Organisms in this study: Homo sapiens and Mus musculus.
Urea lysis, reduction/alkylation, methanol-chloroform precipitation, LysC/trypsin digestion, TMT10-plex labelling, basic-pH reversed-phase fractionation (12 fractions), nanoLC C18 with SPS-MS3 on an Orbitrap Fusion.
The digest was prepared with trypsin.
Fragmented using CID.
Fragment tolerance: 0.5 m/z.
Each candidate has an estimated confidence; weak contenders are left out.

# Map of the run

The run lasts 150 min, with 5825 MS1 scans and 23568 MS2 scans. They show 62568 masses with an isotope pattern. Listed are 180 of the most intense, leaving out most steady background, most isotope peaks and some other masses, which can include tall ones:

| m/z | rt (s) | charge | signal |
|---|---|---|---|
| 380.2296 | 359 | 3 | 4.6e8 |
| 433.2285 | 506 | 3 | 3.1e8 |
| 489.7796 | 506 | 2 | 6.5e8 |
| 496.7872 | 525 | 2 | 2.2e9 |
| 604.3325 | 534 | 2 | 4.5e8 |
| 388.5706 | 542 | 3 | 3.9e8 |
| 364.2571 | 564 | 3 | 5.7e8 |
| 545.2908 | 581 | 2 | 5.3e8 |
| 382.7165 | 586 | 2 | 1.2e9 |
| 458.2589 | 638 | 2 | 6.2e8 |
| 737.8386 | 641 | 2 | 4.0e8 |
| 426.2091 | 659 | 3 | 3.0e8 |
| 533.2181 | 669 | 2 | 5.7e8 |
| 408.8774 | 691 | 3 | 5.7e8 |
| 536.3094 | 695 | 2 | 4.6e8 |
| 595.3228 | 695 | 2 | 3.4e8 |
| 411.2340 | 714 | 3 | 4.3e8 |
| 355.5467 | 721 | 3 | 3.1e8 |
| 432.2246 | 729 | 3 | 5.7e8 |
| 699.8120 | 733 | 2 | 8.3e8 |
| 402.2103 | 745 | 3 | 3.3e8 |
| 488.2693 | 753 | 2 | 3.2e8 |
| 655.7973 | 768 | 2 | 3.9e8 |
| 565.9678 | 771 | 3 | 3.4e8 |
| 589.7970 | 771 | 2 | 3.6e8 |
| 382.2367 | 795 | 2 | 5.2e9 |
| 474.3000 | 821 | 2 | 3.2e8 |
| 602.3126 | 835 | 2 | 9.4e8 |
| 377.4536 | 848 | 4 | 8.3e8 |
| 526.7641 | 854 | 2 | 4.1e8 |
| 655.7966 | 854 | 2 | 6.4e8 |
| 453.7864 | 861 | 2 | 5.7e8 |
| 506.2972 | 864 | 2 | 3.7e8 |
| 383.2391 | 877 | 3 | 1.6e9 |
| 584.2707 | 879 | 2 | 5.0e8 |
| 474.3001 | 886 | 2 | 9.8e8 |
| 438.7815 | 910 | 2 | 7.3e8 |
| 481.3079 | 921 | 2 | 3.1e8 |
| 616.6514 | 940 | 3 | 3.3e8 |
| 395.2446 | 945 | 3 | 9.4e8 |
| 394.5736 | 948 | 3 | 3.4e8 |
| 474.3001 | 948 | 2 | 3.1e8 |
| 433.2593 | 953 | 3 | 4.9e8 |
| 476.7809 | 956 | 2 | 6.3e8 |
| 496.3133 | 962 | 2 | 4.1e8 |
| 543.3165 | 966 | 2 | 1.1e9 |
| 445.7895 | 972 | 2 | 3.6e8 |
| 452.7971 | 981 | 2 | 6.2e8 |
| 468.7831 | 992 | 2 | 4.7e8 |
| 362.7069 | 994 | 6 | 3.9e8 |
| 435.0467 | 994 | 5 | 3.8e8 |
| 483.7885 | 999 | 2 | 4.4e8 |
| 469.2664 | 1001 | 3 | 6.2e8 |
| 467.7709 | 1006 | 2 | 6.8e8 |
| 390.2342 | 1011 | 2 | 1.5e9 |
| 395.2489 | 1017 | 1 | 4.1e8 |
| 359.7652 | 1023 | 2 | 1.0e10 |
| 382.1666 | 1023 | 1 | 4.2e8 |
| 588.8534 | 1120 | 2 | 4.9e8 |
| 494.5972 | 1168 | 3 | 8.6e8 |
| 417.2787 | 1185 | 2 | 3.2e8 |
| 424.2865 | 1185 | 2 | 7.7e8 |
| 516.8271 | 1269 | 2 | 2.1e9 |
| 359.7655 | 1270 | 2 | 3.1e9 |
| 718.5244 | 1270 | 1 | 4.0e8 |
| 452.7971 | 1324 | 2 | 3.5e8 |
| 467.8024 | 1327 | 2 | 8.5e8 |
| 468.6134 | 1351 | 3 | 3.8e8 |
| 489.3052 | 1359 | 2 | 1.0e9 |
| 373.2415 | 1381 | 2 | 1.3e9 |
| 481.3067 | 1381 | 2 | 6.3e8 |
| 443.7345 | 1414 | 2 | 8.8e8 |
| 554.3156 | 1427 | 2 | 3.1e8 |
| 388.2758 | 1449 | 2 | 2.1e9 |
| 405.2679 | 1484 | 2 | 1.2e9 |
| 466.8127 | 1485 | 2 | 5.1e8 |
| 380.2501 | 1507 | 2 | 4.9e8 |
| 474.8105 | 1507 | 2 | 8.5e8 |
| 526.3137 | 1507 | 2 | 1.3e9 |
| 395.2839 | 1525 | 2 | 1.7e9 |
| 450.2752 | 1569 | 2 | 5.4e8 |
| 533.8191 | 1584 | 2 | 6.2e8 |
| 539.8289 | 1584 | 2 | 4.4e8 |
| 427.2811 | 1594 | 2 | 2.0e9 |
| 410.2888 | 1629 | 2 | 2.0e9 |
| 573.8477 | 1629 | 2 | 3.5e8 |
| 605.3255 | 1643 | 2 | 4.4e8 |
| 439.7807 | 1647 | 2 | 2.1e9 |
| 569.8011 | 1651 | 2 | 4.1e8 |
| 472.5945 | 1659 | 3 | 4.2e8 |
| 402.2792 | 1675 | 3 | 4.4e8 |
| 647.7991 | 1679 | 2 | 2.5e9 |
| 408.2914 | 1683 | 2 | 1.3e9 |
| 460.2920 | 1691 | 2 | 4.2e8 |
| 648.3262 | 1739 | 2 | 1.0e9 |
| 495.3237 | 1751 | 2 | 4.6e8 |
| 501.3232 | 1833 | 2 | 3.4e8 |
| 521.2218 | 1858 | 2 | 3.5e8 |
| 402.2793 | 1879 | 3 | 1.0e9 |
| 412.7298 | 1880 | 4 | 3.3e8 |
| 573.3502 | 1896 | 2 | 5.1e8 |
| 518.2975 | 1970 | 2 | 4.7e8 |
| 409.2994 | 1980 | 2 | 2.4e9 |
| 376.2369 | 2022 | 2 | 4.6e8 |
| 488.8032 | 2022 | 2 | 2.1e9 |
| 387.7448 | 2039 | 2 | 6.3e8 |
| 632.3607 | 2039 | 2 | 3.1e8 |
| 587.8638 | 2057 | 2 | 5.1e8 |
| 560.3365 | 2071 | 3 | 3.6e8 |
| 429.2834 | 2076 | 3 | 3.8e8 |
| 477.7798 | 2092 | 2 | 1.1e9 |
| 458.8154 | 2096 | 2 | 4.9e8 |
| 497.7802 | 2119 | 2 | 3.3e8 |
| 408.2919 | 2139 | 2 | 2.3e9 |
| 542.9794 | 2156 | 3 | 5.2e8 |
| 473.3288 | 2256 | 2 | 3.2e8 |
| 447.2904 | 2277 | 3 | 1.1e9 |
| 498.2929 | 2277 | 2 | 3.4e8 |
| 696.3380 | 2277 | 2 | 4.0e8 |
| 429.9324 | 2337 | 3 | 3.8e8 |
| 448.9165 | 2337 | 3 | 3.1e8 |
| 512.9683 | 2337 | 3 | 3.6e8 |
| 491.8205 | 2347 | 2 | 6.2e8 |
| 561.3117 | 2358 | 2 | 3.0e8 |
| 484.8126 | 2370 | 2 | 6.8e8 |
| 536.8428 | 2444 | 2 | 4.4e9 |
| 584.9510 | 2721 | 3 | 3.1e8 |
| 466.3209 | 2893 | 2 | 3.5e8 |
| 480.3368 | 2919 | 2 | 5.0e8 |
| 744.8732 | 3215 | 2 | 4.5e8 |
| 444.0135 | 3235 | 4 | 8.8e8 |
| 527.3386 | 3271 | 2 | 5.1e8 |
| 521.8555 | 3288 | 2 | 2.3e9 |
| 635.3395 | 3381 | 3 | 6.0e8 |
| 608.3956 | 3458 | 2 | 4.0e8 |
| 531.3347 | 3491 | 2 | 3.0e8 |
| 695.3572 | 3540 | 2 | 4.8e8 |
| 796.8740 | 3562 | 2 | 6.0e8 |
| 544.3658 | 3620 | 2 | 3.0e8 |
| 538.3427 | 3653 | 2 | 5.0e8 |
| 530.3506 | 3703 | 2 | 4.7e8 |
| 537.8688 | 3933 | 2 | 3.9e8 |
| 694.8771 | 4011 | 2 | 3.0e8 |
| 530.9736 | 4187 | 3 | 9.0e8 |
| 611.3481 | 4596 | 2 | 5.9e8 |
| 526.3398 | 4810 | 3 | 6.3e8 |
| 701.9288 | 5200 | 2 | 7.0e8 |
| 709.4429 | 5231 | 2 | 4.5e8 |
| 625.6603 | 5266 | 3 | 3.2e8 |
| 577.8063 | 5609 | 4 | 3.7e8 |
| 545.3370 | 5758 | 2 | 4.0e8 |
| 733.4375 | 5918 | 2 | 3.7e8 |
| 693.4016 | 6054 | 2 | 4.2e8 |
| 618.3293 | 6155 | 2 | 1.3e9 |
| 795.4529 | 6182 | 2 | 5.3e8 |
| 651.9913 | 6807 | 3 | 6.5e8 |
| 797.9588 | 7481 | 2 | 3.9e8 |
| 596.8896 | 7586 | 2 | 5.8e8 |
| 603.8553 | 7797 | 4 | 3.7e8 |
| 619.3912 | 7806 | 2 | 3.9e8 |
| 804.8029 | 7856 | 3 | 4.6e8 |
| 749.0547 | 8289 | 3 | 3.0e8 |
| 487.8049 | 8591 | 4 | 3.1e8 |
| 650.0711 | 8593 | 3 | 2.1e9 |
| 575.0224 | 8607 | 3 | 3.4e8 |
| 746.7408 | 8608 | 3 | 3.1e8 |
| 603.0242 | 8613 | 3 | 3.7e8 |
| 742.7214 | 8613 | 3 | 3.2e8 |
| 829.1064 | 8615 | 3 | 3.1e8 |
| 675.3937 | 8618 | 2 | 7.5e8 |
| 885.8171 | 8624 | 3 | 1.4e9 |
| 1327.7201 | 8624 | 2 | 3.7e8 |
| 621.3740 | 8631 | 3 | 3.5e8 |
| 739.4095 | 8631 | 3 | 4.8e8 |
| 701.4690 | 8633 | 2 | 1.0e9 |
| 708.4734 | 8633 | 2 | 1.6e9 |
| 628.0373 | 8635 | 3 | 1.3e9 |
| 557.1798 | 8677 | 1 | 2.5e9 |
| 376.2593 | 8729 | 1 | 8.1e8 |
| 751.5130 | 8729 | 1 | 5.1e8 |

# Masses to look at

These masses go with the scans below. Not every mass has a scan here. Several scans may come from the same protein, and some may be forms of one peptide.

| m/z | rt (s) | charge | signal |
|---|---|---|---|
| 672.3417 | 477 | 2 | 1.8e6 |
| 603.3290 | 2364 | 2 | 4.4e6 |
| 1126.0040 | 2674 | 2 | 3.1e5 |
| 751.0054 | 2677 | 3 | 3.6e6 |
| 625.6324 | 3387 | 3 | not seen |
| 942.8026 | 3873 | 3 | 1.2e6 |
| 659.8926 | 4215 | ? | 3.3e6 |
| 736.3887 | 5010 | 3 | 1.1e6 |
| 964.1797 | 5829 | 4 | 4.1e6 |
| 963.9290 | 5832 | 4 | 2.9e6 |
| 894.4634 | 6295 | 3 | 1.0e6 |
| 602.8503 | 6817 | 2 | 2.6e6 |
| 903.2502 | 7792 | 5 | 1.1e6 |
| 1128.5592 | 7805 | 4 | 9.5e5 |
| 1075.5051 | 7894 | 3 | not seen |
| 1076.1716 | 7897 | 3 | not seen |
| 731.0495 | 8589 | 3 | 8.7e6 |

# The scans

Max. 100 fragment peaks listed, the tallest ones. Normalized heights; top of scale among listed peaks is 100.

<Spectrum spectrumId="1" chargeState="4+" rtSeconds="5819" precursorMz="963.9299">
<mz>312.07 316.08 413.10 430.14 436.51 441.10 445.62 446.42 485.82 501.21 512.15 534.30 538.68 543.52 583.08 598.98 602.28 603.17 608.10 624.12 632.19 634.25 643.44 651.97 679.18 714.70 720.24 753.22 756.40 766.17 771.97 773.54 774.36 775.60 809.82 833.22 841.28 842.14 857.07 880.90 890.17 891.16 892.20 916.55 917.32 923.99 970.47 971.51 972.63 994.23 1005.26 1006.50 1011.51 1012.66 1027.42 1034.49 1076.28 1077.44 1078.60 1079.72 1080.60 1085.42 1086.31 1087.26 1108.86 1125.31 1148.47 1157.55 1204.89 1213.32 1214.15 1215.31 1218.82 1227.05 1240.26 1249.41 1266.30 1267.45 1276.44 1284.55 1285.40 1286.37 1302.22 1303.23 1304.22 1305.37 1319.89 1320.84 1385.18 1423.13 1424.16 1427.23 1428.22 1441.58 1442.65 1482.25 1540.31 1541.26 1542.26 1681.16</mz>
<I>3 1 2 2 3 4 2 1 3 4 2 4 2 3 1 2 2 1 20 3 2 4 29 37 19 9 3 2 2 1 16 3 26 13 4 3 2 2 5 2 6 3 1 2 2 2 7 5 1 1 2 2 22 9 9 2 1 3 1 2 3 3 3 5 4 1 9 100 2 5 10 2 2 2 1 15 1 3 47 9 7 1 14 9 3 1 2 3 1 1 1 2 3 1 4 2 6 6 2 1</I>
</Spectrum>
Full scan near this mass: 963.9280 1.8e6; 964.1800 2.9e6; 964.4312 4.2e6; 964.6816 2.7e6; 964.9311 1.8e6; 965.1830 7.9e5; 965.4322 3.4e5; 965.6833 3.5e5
Likeliest peptide: [TMT6plex]-TVATGDPVDEAAALPGHPQDTYDPEADHEC[Carbamidomethyl]C[Carbamidomethyl]ER
Estimated confidence: 99%
Could also be: nothing close
Protein: Potassium voltage-gated channel subfamily A member 2 (Kcna2, P63141)
Explained peaks: {"y4": 624.12, "y6": 890.17, "y10": 1302.22, "y10^2+": 651.97, "y13^2+": 841.28, "y16^2+": 1011.51, "y20^2+": 1213.32, "y21^2+": 1249.41, "y22^2+": 1284.55, "b2": 430.14, "b3": 501.21, "b6": 774.36, "b8": 970.47, "b9": 1085.42, "b10": 1214.15, "b10^2+": 608.10, "b11^2+": 643.44, "b17^2+": 916.55, "b20^2+": 1086.31, "b23^2+": 1276.44, "y6 iso1": 891.16, "b8 iso1": 971.51, "b10 iso1": 1215.31, "y10 iso1": 1303.23}

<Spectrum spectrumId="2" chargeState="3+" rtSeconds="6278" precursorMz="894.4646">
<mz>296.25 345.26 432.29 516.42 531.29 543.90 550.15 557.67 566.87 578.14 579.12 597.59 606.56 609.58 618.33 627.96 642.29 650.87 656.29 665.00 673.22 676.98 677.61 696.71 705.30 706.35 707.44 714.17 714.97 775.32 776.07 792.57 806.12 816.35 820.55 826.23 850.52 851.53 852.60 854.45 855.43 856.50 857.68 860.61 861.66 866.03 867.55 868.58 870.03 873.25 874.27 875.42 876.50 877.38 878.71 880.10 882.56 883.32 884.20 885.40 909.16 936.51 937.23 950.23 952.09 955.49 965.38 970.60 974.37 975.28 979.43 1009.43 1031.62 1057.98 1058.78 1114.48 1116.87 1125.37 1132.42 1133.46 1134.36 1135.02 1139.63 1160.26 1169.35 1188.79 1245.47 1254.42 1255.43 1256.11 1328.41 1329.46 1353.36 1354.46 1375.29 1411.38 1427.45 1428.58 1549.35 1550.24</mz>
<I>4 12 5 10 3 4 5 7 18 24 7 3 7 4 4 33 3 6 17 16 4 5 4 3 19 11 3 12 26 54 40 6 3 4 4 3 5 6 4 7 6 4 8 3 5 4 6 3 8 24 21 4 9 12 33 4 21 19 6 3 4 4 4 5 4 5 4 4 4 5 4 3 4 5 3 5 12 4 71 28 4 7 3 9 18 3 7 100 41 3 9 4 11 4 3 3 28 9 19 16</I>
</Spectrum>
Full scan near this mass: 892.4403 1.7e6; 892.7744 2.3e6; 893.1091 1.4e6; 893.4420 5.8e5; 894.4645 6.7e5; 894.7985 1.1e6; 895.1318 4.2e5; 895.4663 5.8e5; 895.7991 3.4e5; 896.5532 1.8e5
Likeliest peptide: [TMT6plex]-QGYPANNGTPVVPTTYSSSVSGIR
Estimated confidence: 99%
Could also be: nothing close
Protein: Small ribosomal subunit protein eS10 (Gm49804, A0A3B2W864)
Explained peaks: {"y3": 345.26, "y4": 432.29, "y5": 531.29, "y6": 618.33, "y7": 705.30, "y9": 955.49, "y12": 1254.42, "y12^2+": 627.96, "y13": 1353.36, "y15^2+": 775.32, "y17^2+": 854.45, "b3": 578.14, "b7": 974.37, "b8^2+": 516.42, "b9": 1132.42, "b9^2+": 566.87, "b11": 1328.41, "b11^2+": 665.00, "b12": 1427.45, "b12^2+": 714.17, "b21^2+": 1169.35, "b9-H2O": 1114.48, "b21-H2O^2+": 1160.26, "a3": 550.15, "y7 iso1": 706.35, "b9 iso1": 1133.46, "y12 iso1": 1255.43, "b11 iso1": 1329.46, "y13 iso1": 1354.46, "b12 iso1": 1428.58}

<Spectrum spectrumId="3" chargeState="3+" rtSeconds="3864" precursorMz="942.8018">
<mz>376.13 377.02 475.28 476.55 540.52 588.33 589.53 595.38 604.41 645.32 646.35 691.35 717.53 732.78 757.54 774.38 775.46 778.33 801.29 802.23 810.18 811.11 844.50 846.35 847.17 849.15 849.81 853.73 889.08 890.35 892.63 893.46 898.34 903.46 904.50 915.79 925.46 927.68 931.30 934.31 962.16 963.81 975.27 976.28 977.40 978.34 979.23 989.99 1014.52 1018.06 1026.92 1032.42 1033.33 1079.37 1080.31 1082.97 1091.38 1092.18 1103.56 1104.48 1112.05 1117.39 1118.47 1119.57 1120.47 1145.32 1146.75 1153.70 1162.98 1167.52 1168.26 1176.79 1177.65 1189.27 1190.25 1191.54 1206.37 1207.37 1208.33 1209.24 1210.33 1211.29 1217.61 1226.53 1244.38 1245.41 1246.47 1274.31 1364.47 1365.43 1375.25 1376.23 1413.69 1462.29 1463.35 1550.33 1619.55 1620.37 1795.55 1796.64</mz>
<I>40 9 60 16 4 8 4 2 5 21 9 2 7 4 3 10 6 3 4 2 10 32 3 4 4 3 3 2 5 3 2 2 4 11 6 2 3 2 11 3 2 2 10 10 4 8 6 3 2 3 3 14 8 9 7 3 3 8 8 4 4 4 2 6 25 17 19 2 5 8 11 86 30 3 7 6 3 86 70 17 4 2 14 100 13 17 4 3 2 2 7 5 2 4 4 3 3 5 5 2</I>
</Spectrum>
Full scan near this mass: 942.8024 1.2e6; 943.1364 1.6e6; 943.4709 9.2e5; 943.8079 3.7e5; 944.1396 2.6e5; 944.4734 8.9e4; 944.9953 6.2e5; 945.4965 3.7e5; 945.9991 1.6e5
Likeliest peptide: [TMT6plex]-GDTTSSAETQPASSSSAEEEGIVK[TMT6plex]
Estimated confidence: 99%
Could also be: nothing close
Protein: Ribosomal protein S6 kinase (Rps6ka2, A0AAQ4VMY5)
Explained peaks: {"y1": 376.13, "y2": 475.28, "y3": 588.33, "y4": 645.32, "y5": 774.38, "y6": 903.46, "y7": 1032.42, "y8": 1103.56, "y11": 1364.47, "y20^2+": 1112.05, "b5": 691.35, "b6": 778.33, "b8": 978.34, "b9": 1079.37, "b10": 1207.37, "b19^2+": 1026.92, "b20^2+": 1091.38, "b21^2+": 1120.47, "b22^2+": 1176.79, "b23^2+": 1226.53, "y7-H2O": 1014.52, "b22-H2O^2+": 1167.52, "y14^2+ or b15-H2O^2+": 810.18, "y1 iso1": 377.02, "y3 iso1": 589.53, "y4 iso1": 646.35, "y6 iso1": 904.50, "b8 iso1": 979.23, "y7 iso1": 1033.33, "b9 iso1": 1080.31, "y8 iso1": 1104.48, "b10 iso1": 1208.33}

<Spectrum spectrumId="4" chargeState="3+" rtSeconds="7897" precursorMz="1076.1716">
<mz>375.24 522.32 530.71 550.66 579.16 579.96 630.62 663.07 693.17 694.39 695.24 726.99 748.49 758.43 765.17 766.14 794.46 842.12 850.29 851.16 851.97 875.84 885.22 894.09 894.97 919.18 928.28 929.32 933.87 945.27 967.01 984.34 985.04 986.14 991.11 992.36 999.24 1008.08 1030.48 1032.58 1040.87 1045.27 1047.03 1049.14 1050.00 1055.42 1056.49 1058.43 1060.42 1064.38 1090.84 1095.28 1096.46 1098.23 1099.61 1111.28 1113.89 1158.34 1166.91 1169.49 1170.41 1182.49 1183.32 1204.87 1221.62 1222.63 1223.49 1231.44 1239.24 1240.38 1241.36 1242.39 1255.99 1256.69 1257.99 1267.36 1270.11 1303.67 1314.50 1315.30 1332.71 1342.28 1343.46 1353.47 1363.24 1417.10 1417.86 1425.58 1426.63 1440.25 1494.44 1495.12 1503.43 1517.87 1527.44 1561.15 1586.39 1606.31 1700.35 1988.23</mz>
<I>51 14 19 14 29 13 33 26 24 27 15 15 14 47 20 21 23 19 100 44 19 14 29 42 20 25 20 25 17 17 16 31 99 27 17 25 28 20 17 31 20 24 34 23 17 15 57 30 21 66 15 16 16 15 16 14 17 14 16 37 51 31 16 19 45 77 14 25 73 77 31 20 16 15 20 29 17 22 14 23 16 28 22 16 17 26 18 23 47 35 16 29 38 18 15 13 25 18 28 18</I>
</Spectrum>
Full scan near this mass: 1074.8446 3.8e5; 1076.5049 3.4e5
Likeliest peptide: [TMT6plex]-ESLAQGPDAATADELSSLGSDSEAN[Deamidated]GFAER as its M+1 isotope
Estimated confidence: 90%
Could also be: nothing close
Protein: TBC1 domain family member 10A (Tbc1d10a, P58802)
Explained peaks: {"y3": 375.24, "y4": 522.32, "y5": 579.16, "y6": 694.39, "y7": 765.17, "y10": 1096.46, "y12": 1240.38, "y13": 1353.47, "y14": 1440.25, "y15": 1527.44, "y17^2+": 885.22, "y21^2+": 1064.38, "b5": 758.43, "b10": 1169.49, "b15^2+": 850.29, "b22^2+": 1166.91, "b23^2+": 1231.44, "b27^2+": 1426.63, "b18-H2O^2+": 984.34, "b20-H2O^2+": 1056.49, "b21-H2O^2+": 1113.89, "b27-H2O^2+": 1417.10, "y6 iso1": 695.24, "y12 iso1": 1241.36}

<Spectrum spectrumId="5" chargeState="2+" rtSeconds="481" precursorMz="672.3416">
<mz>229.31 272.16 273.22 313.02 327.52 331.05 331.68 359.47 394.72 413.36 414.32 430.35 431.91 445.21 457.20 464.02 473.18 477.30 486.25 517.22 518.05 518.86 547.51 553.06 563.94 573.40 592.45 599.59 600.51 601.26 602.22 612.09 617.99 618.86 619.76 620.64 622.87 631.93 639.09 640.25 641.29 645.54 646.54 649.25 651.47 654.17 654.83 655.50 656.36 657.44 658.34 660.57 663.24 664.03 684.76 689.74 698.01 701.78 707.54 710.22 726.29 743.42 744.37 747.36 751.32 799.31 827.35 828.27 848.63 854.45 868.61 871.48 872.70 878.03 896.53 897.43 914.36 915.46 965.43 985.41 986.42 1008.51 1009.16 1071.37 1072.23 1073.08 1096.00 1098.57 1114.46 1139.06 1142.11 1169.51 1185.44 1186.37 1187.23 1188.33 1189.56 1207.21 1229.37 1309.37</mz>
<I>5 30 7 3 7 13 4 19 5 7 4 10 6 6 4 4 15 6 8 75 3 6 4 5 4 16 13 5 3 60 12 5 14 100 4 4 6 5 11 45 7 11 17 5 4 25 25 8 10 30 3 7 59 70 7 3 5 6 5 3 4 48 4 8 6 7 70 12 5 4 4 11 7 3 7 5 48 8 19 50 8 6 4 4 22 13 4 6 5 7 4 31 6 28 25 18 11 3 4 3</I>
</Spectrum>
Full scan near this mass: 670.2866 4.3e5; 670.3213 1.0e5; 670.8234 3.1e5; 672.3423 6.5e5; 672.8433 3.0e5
Likeliest peptide: [TMT6plex]-ENQPESPSAR
Estimated confidence: 99%
Could also be: nothing close
Protein: Ribosomal biogenesis protein LAS1L (Las1l, A2BE28)
Explained peaks: {"y4": 430.35, "y5": 517.22, "y7": 743.42, "y8": 871.48, "y9": 985.41, "b2": 473.18, "b3": 601.26, "b5": 827.35, "b6": 914.36, "b8": 1098.57, "b9": 1169.51, "y7-NH3": 726.29, "y8-NH3": 854.45, "a1": 331.05, "a2": 445.21, "a3": 573.40, "p-H2O^2+": 663.24, "y5 iso1": 518.05, "b3 iso1": 602.22, "y7 iso1": 744.37, "b5 iso1": 828.27, "b6 iso1": 915.46, "y9 iso1": 986.42}

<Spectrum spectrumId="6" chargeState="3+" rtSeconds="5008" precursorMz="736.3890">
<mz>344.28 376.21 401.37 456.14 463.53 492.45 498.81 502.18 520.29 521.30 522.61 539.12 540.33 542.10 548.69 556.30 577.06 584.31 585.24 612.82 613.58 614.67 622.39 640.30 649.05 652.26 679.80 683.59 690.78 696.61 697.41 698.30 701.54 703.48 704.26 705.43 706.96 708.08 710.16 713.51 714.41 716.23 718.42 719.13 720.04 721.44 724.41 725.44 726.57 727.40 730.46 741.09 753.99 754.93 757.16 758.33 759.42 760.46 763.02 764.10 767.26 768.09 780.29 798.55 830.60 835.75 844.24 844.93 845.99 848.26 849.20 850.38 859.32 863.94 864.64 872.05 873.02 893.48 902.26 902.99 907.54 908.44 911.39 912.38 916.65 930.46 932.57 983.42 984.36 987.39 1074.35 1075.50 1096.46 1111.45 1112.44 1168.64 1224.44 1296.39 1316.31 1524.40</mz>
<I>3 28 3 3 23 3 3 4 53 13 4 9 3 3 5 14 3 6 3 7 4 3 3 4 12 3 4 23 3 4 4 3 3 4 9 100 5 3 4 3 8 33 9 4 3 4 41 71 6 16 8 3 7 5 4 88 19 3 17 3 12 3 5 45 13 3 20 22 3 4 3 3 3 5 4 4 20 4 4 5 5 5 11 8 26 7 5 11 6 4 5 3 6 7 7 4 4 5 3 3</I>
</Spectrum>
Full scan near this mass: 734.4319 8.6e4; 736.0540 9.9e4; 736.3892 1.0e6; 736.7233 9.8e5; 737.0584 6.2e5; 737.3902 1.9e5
Likeliest peptide: [TMT6plex]-NGPPYPQGAGQLDYGSK[TMT6plex]
Estimated confidence: 99%
Could also be: nothing close
Protein: Rho GTPase-activating protein 32 (Arhgap32, Q811P8)
Explained peaks: {"y1": 376.21, "y2": 463.53, "y3": 520.29, "y4": 683.59, "y5": 798.55, "y6": 911.39, "y8": 1096.46, "y9^2+": 584.31, "y10^2+": 612.82, "y12^2+": 725.44, "y16^2+": 932.57, "b1": 344.28, "b5": 758.33, "b7": 983.42, "b9": 1111.45, "b9^2+": 556.30, "b10": 1168.64, "b11^2+": 649.05, "b12^2+": 705.43, "b13^2+": 763.02, "b14^2+": 844.24, "b15^2+": 873.02, "b16^2+": 916.65, "y6-H2O": 893.48, "y12-H2O^2+": 716.23, "y3 iso1": 521.30, "b5 iso1": 759.42, "y6 iso1": 912.38, "b7 iso1": 984.36}

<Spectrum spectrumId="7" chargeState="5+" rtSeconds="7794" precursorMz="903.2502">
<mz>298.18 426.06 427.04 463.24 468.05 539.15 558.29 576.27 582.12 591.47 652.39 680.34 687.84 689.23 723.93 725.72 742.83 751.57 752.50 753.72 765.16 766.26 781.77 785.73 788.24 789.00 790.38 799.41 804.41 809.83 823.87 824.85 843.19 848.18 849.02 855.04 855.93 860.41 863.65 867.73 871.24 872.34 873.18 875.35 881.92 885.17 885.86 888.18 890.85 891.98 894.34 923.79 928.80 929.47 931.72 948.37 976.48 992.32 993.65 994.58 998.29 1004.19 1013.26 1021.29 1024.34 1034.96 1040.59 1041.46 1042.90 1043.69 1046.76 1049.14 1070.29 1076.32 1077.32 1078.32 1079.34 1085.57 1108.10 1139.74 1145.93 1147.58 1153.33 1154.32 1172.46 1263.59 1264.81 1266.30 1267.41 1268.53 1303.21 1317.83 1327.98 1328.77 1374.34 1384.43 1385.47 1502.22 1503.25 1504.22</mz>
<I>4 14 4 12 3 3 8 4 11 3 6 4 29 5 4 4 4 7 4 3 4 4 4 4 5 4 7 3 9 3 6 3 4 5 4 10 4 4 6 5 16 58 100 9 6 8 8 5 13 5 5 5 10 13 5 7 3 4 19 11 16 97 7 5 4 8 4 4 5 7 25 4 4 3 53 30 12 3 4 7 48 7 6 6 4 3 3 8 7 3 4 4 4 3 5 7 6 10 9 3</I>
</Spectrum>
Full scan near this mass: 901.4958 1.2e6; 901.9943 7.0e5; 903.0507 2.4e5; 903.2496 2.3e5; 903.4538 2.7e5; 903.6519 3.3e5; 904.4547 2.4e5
Likeliest peptide: [TMT6plex]-EAQETC[Carbamidomethyl]EPEAQPLEQGAAEEVELPGTEERPVLSSQSK[TMT6plex] as its M+1 isotope
Estimated confidence: 98%
Could also be: nothing close
Protein: Rho GTPase-activating protein 32 (Arhgap32, Q811P8)
Explained peaks: {"y2": 463.24, "y14^2+": 872.34, "y15^2+": 929.47, "y16^2+": 993.65, "y23^3+": 890.85, "y26^3+": 1004.19, "y27^3+": 1046.76, "y30^3+": 1145.93, "b3": 558.29, "b5": 788.24, "b6": 948.37, "b7": 1077.32, "b10^2+": 687.84, "y6-H2O": 860.41, "b7 iso1": 1078.32}

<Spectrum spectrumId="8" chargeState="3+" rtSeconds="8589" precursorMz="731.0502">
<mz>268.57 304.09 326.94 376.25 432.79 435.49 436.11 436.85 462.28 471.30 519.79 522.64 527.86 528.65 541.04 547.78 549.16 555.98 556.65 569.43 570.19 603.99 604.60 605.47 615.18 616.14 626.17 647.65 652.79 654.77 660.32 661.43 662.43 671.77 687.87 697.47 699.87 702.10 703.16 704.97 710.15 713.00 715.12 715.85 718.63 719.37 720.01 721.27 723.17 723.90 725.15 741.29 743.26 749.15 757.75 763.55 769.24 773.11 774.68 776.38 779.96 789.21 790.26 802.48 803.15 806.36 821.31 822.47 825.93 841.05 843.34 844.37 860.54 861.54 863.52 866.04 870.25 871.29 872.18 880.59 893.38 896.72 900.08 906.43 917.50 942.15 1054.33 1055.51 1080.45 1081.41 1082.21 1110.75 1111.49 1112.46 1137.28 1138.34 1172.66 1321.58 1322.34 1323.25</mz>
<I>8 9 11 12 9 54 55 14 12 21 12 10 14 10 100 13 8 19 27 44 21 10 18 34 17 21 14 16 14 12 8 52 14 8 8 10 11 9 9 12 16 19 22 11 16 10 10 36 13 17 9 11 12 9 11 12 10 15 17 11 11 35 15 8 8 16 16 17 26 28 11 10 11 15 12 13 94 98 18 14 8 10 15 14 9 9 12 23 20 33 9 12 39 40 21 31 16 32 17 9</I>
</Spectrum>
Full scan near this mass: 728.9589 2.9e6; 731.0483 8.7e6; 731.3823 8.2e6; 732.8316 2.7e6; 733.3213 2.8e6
Likeliest peptide: [TMT6plex]-ASLNPNDLGPLPPGWEER
Estimated confidence: 90%
Could also be: nothing close
Protein: E3 ubiquitin-protein ligase NEDD4-like (Nedd4l, Q8CFI0)
Explained peaks: {"y2": 304.09, "y6": 773.11, "y7": 870.25, "y7^2+": 436.11, "y9": 1080.45, "y9^2+": 541.04, "y10^2+": 569.43, "y11^2+": 626.17, "y14^2+": 789.21, "b4": 615.18, "b9": 1111.49, "b11": 1321.58, "b11^2+": 661.43, "y16-H2O^2+": 893.38}

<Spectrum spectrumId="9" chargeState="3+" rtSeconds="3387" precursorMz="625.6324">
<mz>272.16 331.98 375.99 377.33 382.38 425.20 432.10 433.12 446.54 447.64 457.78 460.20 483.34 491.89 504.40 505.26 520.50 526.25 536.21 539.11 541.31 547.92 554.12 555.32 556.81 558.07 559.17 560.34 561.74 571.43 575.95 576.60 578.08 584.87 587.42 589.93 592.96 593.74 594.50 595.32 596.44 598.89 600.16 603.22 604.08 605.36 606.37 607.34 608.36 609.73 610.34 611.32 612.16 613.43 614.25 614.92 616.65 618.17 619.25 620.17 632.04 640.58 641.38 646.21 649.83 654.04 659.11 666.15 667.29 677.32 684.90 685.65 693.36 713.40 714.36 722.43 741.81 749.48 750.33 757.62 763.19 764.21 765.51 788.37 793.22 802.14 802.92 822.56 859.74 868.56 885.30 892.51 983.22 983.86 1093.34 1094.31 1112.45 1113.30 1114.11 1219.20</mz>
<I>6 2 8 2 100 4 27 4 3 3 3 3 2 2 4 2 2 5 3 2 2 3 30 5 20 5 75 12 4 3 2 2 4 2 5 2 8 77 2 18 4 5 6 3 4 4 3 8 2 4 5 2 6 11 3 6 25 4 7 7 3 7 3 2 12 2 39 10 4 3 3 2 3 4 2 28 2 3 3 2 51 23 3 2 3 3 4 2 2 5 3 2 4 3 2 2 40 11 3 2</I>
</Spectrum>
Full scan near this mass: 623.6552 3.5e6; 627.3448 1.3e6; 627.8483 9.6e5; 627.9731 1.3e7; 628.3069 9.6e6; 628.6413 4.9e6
Likeliest peptide: [TMT6plex]-TEVPPDDEPAYC[Carbamidomethyl]PR
Estimated confidence: 99%
Could also be: nothing close
Protein: Rho GTPase-activating protein 32 (Arhgap32, Q811P8)
Explained peaks: {"y2": 272.16, "y3": 432.10, "y4": 595.32, "y5": 666.15, "y6": 763.19, "y6^2+": 382.38, "y11^2+": 659.11, "b2": 460.20, "b3": 559.17, "b8": 1112.45, "b8^2+": 556.81, "b11^2+": 722.43, "y4-NH3": 578.08, "y11-H2O^2+": 649.83, "y3 iso1": 433.12, "b3 iso1": 560.34, "y4 iso1": 596.44, "y5 iso1": 667.29, "y6 iso1": 764.21, "b8 iso1": 1113.30}

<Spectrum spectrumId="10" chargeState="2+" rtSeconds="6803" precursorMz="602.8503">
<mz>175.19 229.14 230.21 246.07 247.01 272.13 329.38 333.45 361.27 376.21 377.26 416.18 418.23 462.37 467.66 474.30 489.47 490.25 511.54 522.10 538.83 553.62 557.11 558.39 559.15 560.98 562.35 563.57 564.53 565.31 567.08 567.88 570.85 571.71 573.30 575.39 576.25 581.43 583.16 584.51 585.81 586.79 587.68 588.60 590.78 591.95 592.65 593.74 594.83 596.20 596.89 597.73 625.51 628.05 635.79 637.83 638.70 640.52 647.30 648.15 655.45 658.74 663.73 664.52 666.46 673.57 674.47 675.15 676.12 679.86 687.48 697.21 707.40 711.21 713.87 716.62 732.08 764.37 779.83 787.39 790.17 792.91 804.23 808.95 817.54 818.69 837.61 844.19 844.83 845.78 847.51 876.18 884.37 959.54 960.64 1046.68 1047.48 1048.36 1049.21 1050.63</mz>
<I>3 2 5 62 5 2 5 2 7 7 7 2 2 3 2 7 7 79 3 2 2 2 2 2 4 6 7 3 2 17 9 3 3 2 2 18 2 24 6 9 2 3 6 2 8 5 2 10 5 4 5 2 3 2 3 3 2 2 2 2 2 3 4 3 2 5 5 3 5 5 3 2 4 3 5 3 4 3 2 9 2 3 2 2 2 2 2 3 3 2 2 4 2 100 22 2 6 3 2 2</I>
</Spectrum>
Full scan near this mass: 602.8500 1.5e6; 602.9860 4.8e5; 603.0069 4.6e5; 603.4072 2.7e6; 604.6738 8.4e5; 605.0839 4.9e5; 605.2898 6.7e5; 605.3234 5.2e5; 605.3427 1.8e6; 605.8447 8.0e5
Likeliest peptide: [TMT6plex]-MISILGDAR
Estimated confidence: 99%
Could also be: nothing close
Protein: Leucine-rich repeat-containing protein 49 (Lrrc49, Q91YK0)
Explained peaks: {"y1": 175.19, "y2": 246.07, "b2": 474.30, "b4": 674.47, "b5": 787.39, "b7": 959.54, "y2-NH3": 229.14, "p-H2O^2+": 593.74, "b7 iso1": 960.64}

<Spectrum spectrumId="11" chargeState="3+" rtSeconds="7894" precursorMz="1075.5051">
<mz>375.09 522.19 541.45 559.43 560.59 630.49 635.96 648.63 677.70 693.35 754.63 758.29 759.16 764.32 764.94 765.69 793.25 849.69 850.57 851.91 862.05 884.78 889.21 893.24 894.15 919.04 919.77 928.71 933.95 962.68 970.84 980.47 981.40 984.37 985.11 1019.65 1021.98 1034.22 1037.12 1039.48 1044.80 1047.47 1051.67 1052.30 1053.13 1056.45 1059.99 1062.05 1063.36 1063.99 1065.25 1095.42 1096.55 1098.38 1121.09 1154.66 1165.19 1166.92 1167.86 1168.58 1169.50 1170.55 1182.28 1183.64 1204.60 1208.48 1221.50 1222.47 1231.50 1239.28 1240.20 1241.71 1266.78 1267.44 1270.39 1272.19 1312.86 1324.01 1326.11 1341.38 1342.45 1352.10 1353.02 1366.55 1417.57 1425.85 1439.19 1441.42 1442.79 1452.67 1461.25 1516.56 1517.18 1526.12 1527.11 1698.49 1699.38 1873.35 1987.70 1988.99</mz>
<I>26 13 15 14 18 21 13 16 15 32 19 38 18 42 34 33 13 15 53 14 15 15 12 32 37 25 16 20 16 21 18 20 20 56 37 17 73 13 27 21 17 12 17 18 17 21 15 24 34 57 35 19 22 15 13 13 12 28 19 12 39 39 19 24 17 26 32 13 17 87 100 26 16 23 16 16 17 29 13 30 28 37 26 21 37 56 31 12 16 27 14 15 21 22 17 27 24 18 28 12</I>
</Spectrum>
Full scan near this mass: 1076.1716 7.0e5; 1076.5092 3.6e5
Likeliest peptide: [TMT6plex]-ESLAQGPDAATADELSSLGSDSEANGFAER
Estimated confidence: 99%
Could also be: nothing close
Protein: TBC1 domain family member 10A (Tbc1d10a, P58802)
Explained peaks: {"y3": 375.09, "y4": 522.19, "y6": 693.35, "y7": 764.32, "y8": 893.24, "y9": 980.47, "y10": 1095.42, "y11": 1182.28, "y12": 1239.28, "y21^2+": 1063.99, "b5": 758.29, "b9": 1098.38, "b10": 1169.50, "b11": 1270.39, "b12": 1341.38, "b15^2+": 849.69, "b19^2+": 1021.98, "b20^2+": 1065.25, "b22^2+": 1166.92, "b24^2+": 1266.78, "b26^2+": 1352.10, "b27^2+": 1425.85, "b28^2+": 1461.25, "b18-H2O^2+": 984.37, "b20-H2O^2+": 1056.45, "b29-H2O^2+": 1516.56, "b5 iso1": 759.16, "b12 iso1": 1342.45}

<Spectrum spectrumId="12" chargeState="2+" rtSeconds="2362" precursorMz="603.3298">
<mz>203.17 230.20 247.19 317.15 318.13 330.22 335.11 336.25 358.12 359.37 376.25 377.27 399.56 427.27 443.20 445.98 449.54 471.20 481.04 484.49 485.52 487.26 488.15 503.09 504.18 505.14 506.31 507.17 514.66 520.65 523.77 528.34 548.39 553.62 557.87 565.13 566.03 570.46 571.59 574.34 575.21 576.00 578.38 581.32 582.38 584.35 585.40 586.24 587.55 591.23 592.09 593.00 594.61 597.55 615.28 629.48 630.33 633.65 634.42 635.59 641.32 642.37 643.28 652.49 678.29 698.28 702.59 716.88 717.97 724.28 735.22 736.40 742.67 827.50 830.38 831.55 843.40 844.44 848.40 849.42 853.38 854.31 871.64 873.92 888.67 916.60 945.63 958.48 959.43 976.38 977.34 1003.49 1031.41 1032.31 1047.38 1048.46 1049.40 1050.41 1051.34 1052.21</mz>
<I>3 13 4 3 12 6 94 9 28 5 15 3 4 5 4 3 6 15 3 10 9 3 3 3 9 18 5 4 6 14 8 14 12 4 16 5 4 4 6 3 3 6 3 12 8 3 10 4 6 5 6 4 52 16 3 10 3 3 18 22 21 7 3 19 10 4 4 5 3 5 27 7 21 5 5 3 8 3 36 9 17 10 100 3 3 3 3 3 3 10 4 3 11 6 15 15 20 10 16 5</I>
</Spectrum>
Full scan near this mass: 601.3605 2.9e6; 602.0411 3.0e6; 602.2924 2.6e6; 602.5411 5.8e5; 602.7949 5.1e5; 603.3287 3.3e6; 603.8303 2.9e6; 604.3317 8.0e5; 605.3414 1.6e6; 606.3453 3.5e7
Likeliest peptide: [TMT6plex]-QLGLTEC[Carbamidomethyl]R
Estimated confidence: 99%
Could also be: nothing close
Protein: Ephrin type-B receptor 1 (Ephb1, Q8CBF3)
Explained peaks: {"y2": 335.11, "y4": 565.13, "y5": 678.29, "y6": 735.22, "y7": 848.40, "b1": 358.12, "b2": 471.20, "b3": 528.34, "b4": 641.32, "b6": 871.64, "b7": 1031.41, "y2-H2O": 317.15, "y2-NH3": 318.13, "y7-H2O": 830.38, "b6-H2O": 853.38, "a1": 330.22, "a2": 443.20, "p-H2O^2+": 594.61, "b4 iso1": 642.37, "y6 iso1": 736.40, "y7-H2O iso1": 831.55, "y7 iso1": 849.42, "b6-H2O iso1": 854.31, "b7 iso1": 1032.31}

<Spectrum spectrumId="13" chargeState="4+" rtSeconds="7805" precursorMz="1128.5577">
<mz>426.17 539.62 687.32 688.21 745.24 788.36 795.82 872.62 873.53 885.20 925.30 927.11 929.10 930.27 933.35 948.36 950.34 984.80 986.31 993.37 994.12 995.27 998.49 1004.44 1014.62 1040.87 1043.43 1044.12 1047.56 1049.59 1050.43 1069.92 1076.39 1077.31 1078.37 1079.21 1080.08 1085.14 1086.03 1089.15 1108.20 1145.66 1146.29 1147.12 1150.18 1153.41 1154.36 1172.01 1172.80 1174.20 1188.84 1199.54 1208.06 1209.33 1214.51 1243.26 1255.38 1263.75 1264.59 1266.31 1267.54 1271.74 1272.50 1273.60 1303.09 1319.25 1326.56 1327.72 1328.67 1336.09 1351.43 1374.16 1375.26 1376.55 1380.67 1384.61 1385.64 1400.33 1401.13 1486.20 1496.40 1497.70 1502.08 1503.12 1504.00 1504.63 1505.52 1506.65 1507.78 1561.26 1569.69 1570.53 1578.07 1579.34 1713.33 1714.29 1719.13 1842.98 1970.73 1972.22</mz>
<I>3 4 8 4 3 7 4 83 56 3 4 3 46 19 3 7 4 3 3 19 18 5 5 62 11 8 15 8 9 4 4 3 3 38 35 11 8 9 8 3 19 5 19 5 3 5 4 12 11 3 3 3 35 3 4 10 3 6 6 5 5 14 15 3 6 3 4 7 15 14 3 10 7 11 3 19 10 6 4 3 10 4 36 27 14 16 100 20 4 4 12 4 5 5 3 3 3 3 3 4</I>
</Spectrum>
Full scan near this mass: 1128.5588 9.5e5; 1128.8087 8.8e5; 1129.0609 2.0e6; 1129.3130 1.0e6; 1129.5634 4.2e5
Likeliest peptide: [TMT6plex]-EAQETC[Carbamidomethyl]EPEAQPLEQGAAEEVELPGTEERPVLSSQSK[TMT6plex]
Estimated confidence: 99%
Could also be: nothing close
Protein: Rho GTPase-activating protein 32 (Arhgap32, Q811P8)
Explained peaks: {"y14^2+": 872.62, "y15^2+": 929.10, "y17^2+": 1043.43, "y19^2+": 1172.01, "y20^2+": 1208.06, "y21^2+": 1243.26, "y22^2+": 1271.74, "y23^2+": 1336.09, "y24^2+": 1400.33, "y26^2+": 1505.52, "y27^2+": 1569.69, "b4": 687.32, "b5": 788.36, "b6": 948.36, "b7": 1077.31, "b18^2+": 1085.14, "b23^2+": 1384.61, "y26-H2O^2+": 1496.40, "b4 iso1": 688.21}

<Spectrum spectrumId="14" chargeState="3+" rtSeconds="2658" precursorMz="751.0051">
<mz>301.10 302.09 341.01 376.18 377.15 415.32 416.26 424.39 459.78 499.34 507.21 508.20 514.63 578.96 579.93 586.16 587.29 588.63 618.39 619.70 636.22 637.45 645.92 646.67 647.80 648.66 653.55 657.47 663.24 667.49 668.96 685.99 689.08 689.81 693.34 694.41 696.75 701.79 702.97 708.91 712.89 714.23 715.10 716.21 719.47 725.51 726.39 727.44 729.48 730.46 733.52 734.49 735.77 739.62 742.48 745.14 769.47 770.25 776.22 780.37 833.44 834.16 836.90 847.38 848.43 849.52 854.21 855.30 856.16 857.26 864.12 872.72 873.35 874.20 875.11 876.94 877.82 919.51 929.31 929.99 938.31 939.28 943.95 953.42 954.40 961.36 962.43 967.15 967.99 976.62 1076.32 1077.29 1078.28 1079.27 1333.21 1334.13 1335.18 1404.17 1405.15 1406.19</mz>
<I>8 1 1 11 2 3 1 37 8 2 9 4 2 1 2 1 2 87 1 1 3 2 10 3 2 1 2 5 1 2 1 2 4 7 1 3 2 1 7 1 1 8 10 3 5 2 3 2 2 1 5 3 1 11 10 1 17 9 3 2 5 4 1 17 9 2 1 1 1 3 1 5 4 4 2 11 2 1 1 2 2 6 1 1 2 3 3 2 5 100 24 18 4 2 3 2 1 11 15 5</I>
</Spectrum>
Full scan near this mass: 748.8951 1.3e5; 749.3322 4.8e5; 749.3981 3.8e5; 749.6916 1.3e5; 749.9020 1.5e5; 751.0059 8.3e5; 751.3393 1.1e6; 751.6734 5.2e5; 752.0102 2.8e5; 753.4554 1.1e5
Likeliest peptide: NSVPTSQC[Carbamidomethyl]SDPC[Carbamidomethyl]APNEMK[TMT6plex]
Estimated confidence: 99%
Could also be: nothing close
Protein: Metabotropic glutamate receptor 3 (Grm3, Q9QYS2)
Explained peaks: {"y1": 376.18, "y2": 507.21, "y3": 636.22, "y5": 847.38, "y5^2+": 424.39, "y6^2+": 459.78, "y8^2+": 588.63, "y9^2+": 645.92, "y11^2+": 769.47, "y12^2+": 833.44, "y13^2+": 876.94, "b3": 301.10, "b7": 714.23, "b8": 874.20, "b9": 961.36, "b10": 1076.32, "b16^2+": 872.72, "b8-NH3": 857.26, "b14-H2O^2+": 742.48, "y1 iso1": 377.15, "y2 iso1": 508.20, "y5 iso1": 848.43, "b8 iso1": 875.11, "b9 iso1": 962.43, "b10 iso1": 1077.29}

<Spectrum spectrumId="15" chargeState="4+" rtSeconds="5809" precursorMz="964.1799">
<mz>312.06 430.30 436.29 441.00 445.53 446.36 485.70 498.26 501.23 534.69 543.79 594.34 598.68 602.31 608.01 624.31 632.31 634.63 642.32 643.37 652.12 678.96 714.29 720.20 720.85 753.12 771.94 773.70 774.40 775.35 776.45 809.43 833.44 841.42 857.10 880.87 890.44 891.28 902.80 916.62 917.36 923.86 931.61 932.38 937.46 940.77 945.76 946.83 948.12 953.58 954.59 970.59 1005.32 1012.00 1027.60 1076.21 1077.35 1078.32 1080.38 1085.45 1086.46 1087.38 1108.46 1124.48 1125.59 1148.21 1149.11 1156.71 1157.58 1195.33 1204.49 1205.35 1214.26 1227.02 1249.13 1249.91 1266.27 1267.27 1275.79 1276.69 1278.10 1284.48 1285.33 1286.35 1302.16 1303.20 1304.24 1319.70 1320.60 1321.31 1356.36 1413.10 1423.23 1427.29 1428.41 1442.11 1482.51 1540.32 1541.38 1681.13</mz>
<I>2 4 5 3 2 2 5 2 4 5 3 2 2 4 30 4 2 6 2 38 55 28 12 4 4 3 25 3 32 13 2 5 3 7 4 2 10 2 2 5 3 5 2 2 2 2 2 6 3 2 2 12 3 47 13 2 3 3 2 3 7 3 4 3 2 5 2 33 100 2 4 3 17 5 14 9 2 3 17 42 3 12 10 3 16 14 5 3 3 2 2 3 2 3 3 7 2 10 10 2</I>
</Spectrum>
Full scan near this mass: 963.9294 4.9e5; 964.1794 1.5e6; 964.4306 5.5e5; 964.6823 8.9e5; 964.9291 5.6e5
Likeliest peptide: [TMT6plex]-TVATGDPVDEAAALPGHPQDTYDPEADHEC[Carbamidomethyl]C[Carbamidomethyl]ER as its M+1 isotope
Estimated confidence: 85%
Could also be: [TMT6plex]-TVATGDPVDEAAALPGHPQ[Deamidated]DTYDPEADHEC[Carbamidomethyl]C[Carbamidomethyl]ER (5%)
A deamidated peptide is hard to tell from a heavier isotope of the unmodified one.
Protein: Potassium voltage-gated channel subfamily A member 2 (Kcna2, P63141)
Explained peaks for the first candidate: {"y5": 753.12, "y8": 1076.21, "y10": 1302.16, "y10^2+": 652.12, "y19^2+": 1156.71, "y21^2+": 1249.13, "y22^2+": 1284.48, "y23^2+": 1319.70, "b3": 501.23, "b6": 774.40, "b9": 1085.45, "b10": 1214.26, "b12": 1356.36, "b12^2+": 678.96, "b20^2+": 1086.46, "b13^2+ or y17-H2O^3+": 714.29, "y27^2+ or b14": 1540.32, "b6 iso1": 775.35, "y10 iso1": 1303.20}

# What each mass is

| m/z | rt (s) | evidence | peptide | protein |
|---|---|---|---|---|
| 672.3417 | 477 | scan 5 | [TMT6plex]-ENQPESPSAR | Las1l |
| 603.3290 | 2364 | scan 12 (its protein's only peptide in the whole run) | [TMT6plex]-QLGLTEC[Carbamidomethyl]R | Ephb1 (rests on one peptide) |
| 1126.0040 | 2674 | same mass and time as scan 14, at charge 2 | NSVPTSQC[Carbamidomethyl]SDPC[Carbamidomethyl]APNEMK[TMT6plex] | Grm3 |
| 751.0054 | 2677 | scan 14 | NSVPTSQC[Carbamidomethyl]SDPC[Carbamidomethyl]APNEMK[TMT6plex] | Grm3 |
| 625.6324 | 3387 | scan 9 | [TMT6plex]-TEVPPDDEPAYC[Carbamidomethyl]PR | Arhgap32 |
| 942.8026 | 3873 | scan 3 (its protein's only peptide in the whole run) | [TMT6plex]-GDTTSSAETQPASSSSAEEEGIVK[TMT6plex] | Rps6ka2 (rests on one peptide) |
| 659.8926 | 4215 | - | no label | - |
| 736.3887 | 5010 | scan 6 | [TMT6plex]-NGPPYPQGAGQLDYGSK[TMT6plex] | Arhgap32 |
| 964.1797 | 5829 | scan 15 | [TMT6plex]-TVATGDPVDEAAALPGHPQDTYDPEADHEC[Carbamidomethyl]C[Carbamidomethyl]ER as its M+1 isotope | Kcna2 |
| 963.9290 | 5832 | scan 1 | [TMT6plex]-TVATGDPVDEAAALPGHPQDTYDPEADHEC[Carbamidomethyl]C[Carbamidomethyl]ER | Kcna2 |
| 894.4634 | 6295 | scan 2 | [TMT6plex]-QGYPANNGTPVVPTTYSSSVSGIR | Small ribosomal subunit protein eS10 (A0A3B2W864) |
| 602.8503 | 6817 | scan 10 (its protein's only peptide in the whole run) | [TMT6plex]-MISILGDAR | Lrrc49 (rests on one peptide) |
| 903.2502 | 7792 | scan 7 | [TMT6plex]-EAQETC[Carbamidomethyl]EPEAQPLEQGAAEEVELPGTEERPVLSSQSK[TMT6plex] as its M+1 isotope | Arhgap32 |
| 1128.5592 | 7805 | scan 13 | [TMT6plex]-EAQETC[Carbamidomethyl]EPEAQPLEQGAAEEVELPGTEERPVLSSQSK[TMT6plex] | Arhgap32 |
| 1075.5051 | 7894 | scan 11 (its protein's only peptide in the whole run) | [TMT6plex]-ESLAQGPDAATADELSSLGSDSEANGFAER | Tbc1d10a (rests on one peptide) |
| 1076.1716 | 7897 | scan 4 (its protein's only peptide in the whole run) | [TMT6plex]-ESLAQGPDAATADELSSLGSDSEAN[Deamidated]GFAER as its M+1 isotope | Tbc1d10a (rests on one peptide) |
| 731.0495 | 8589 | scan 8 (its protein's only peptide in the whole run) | [TMT6plex]-ASLNPNDLGPLPPGWEER | Nedd4l (rests on one peptide) |

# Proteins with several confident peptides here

- Scans 6, 7, 9 and 13: 3 peptides of Rho GTPase-activating protein 32 (Arhgap32, Q811P8). These scans cover residues 967-1003, 1605-1618 and 1896-1912 of its 2089 residues.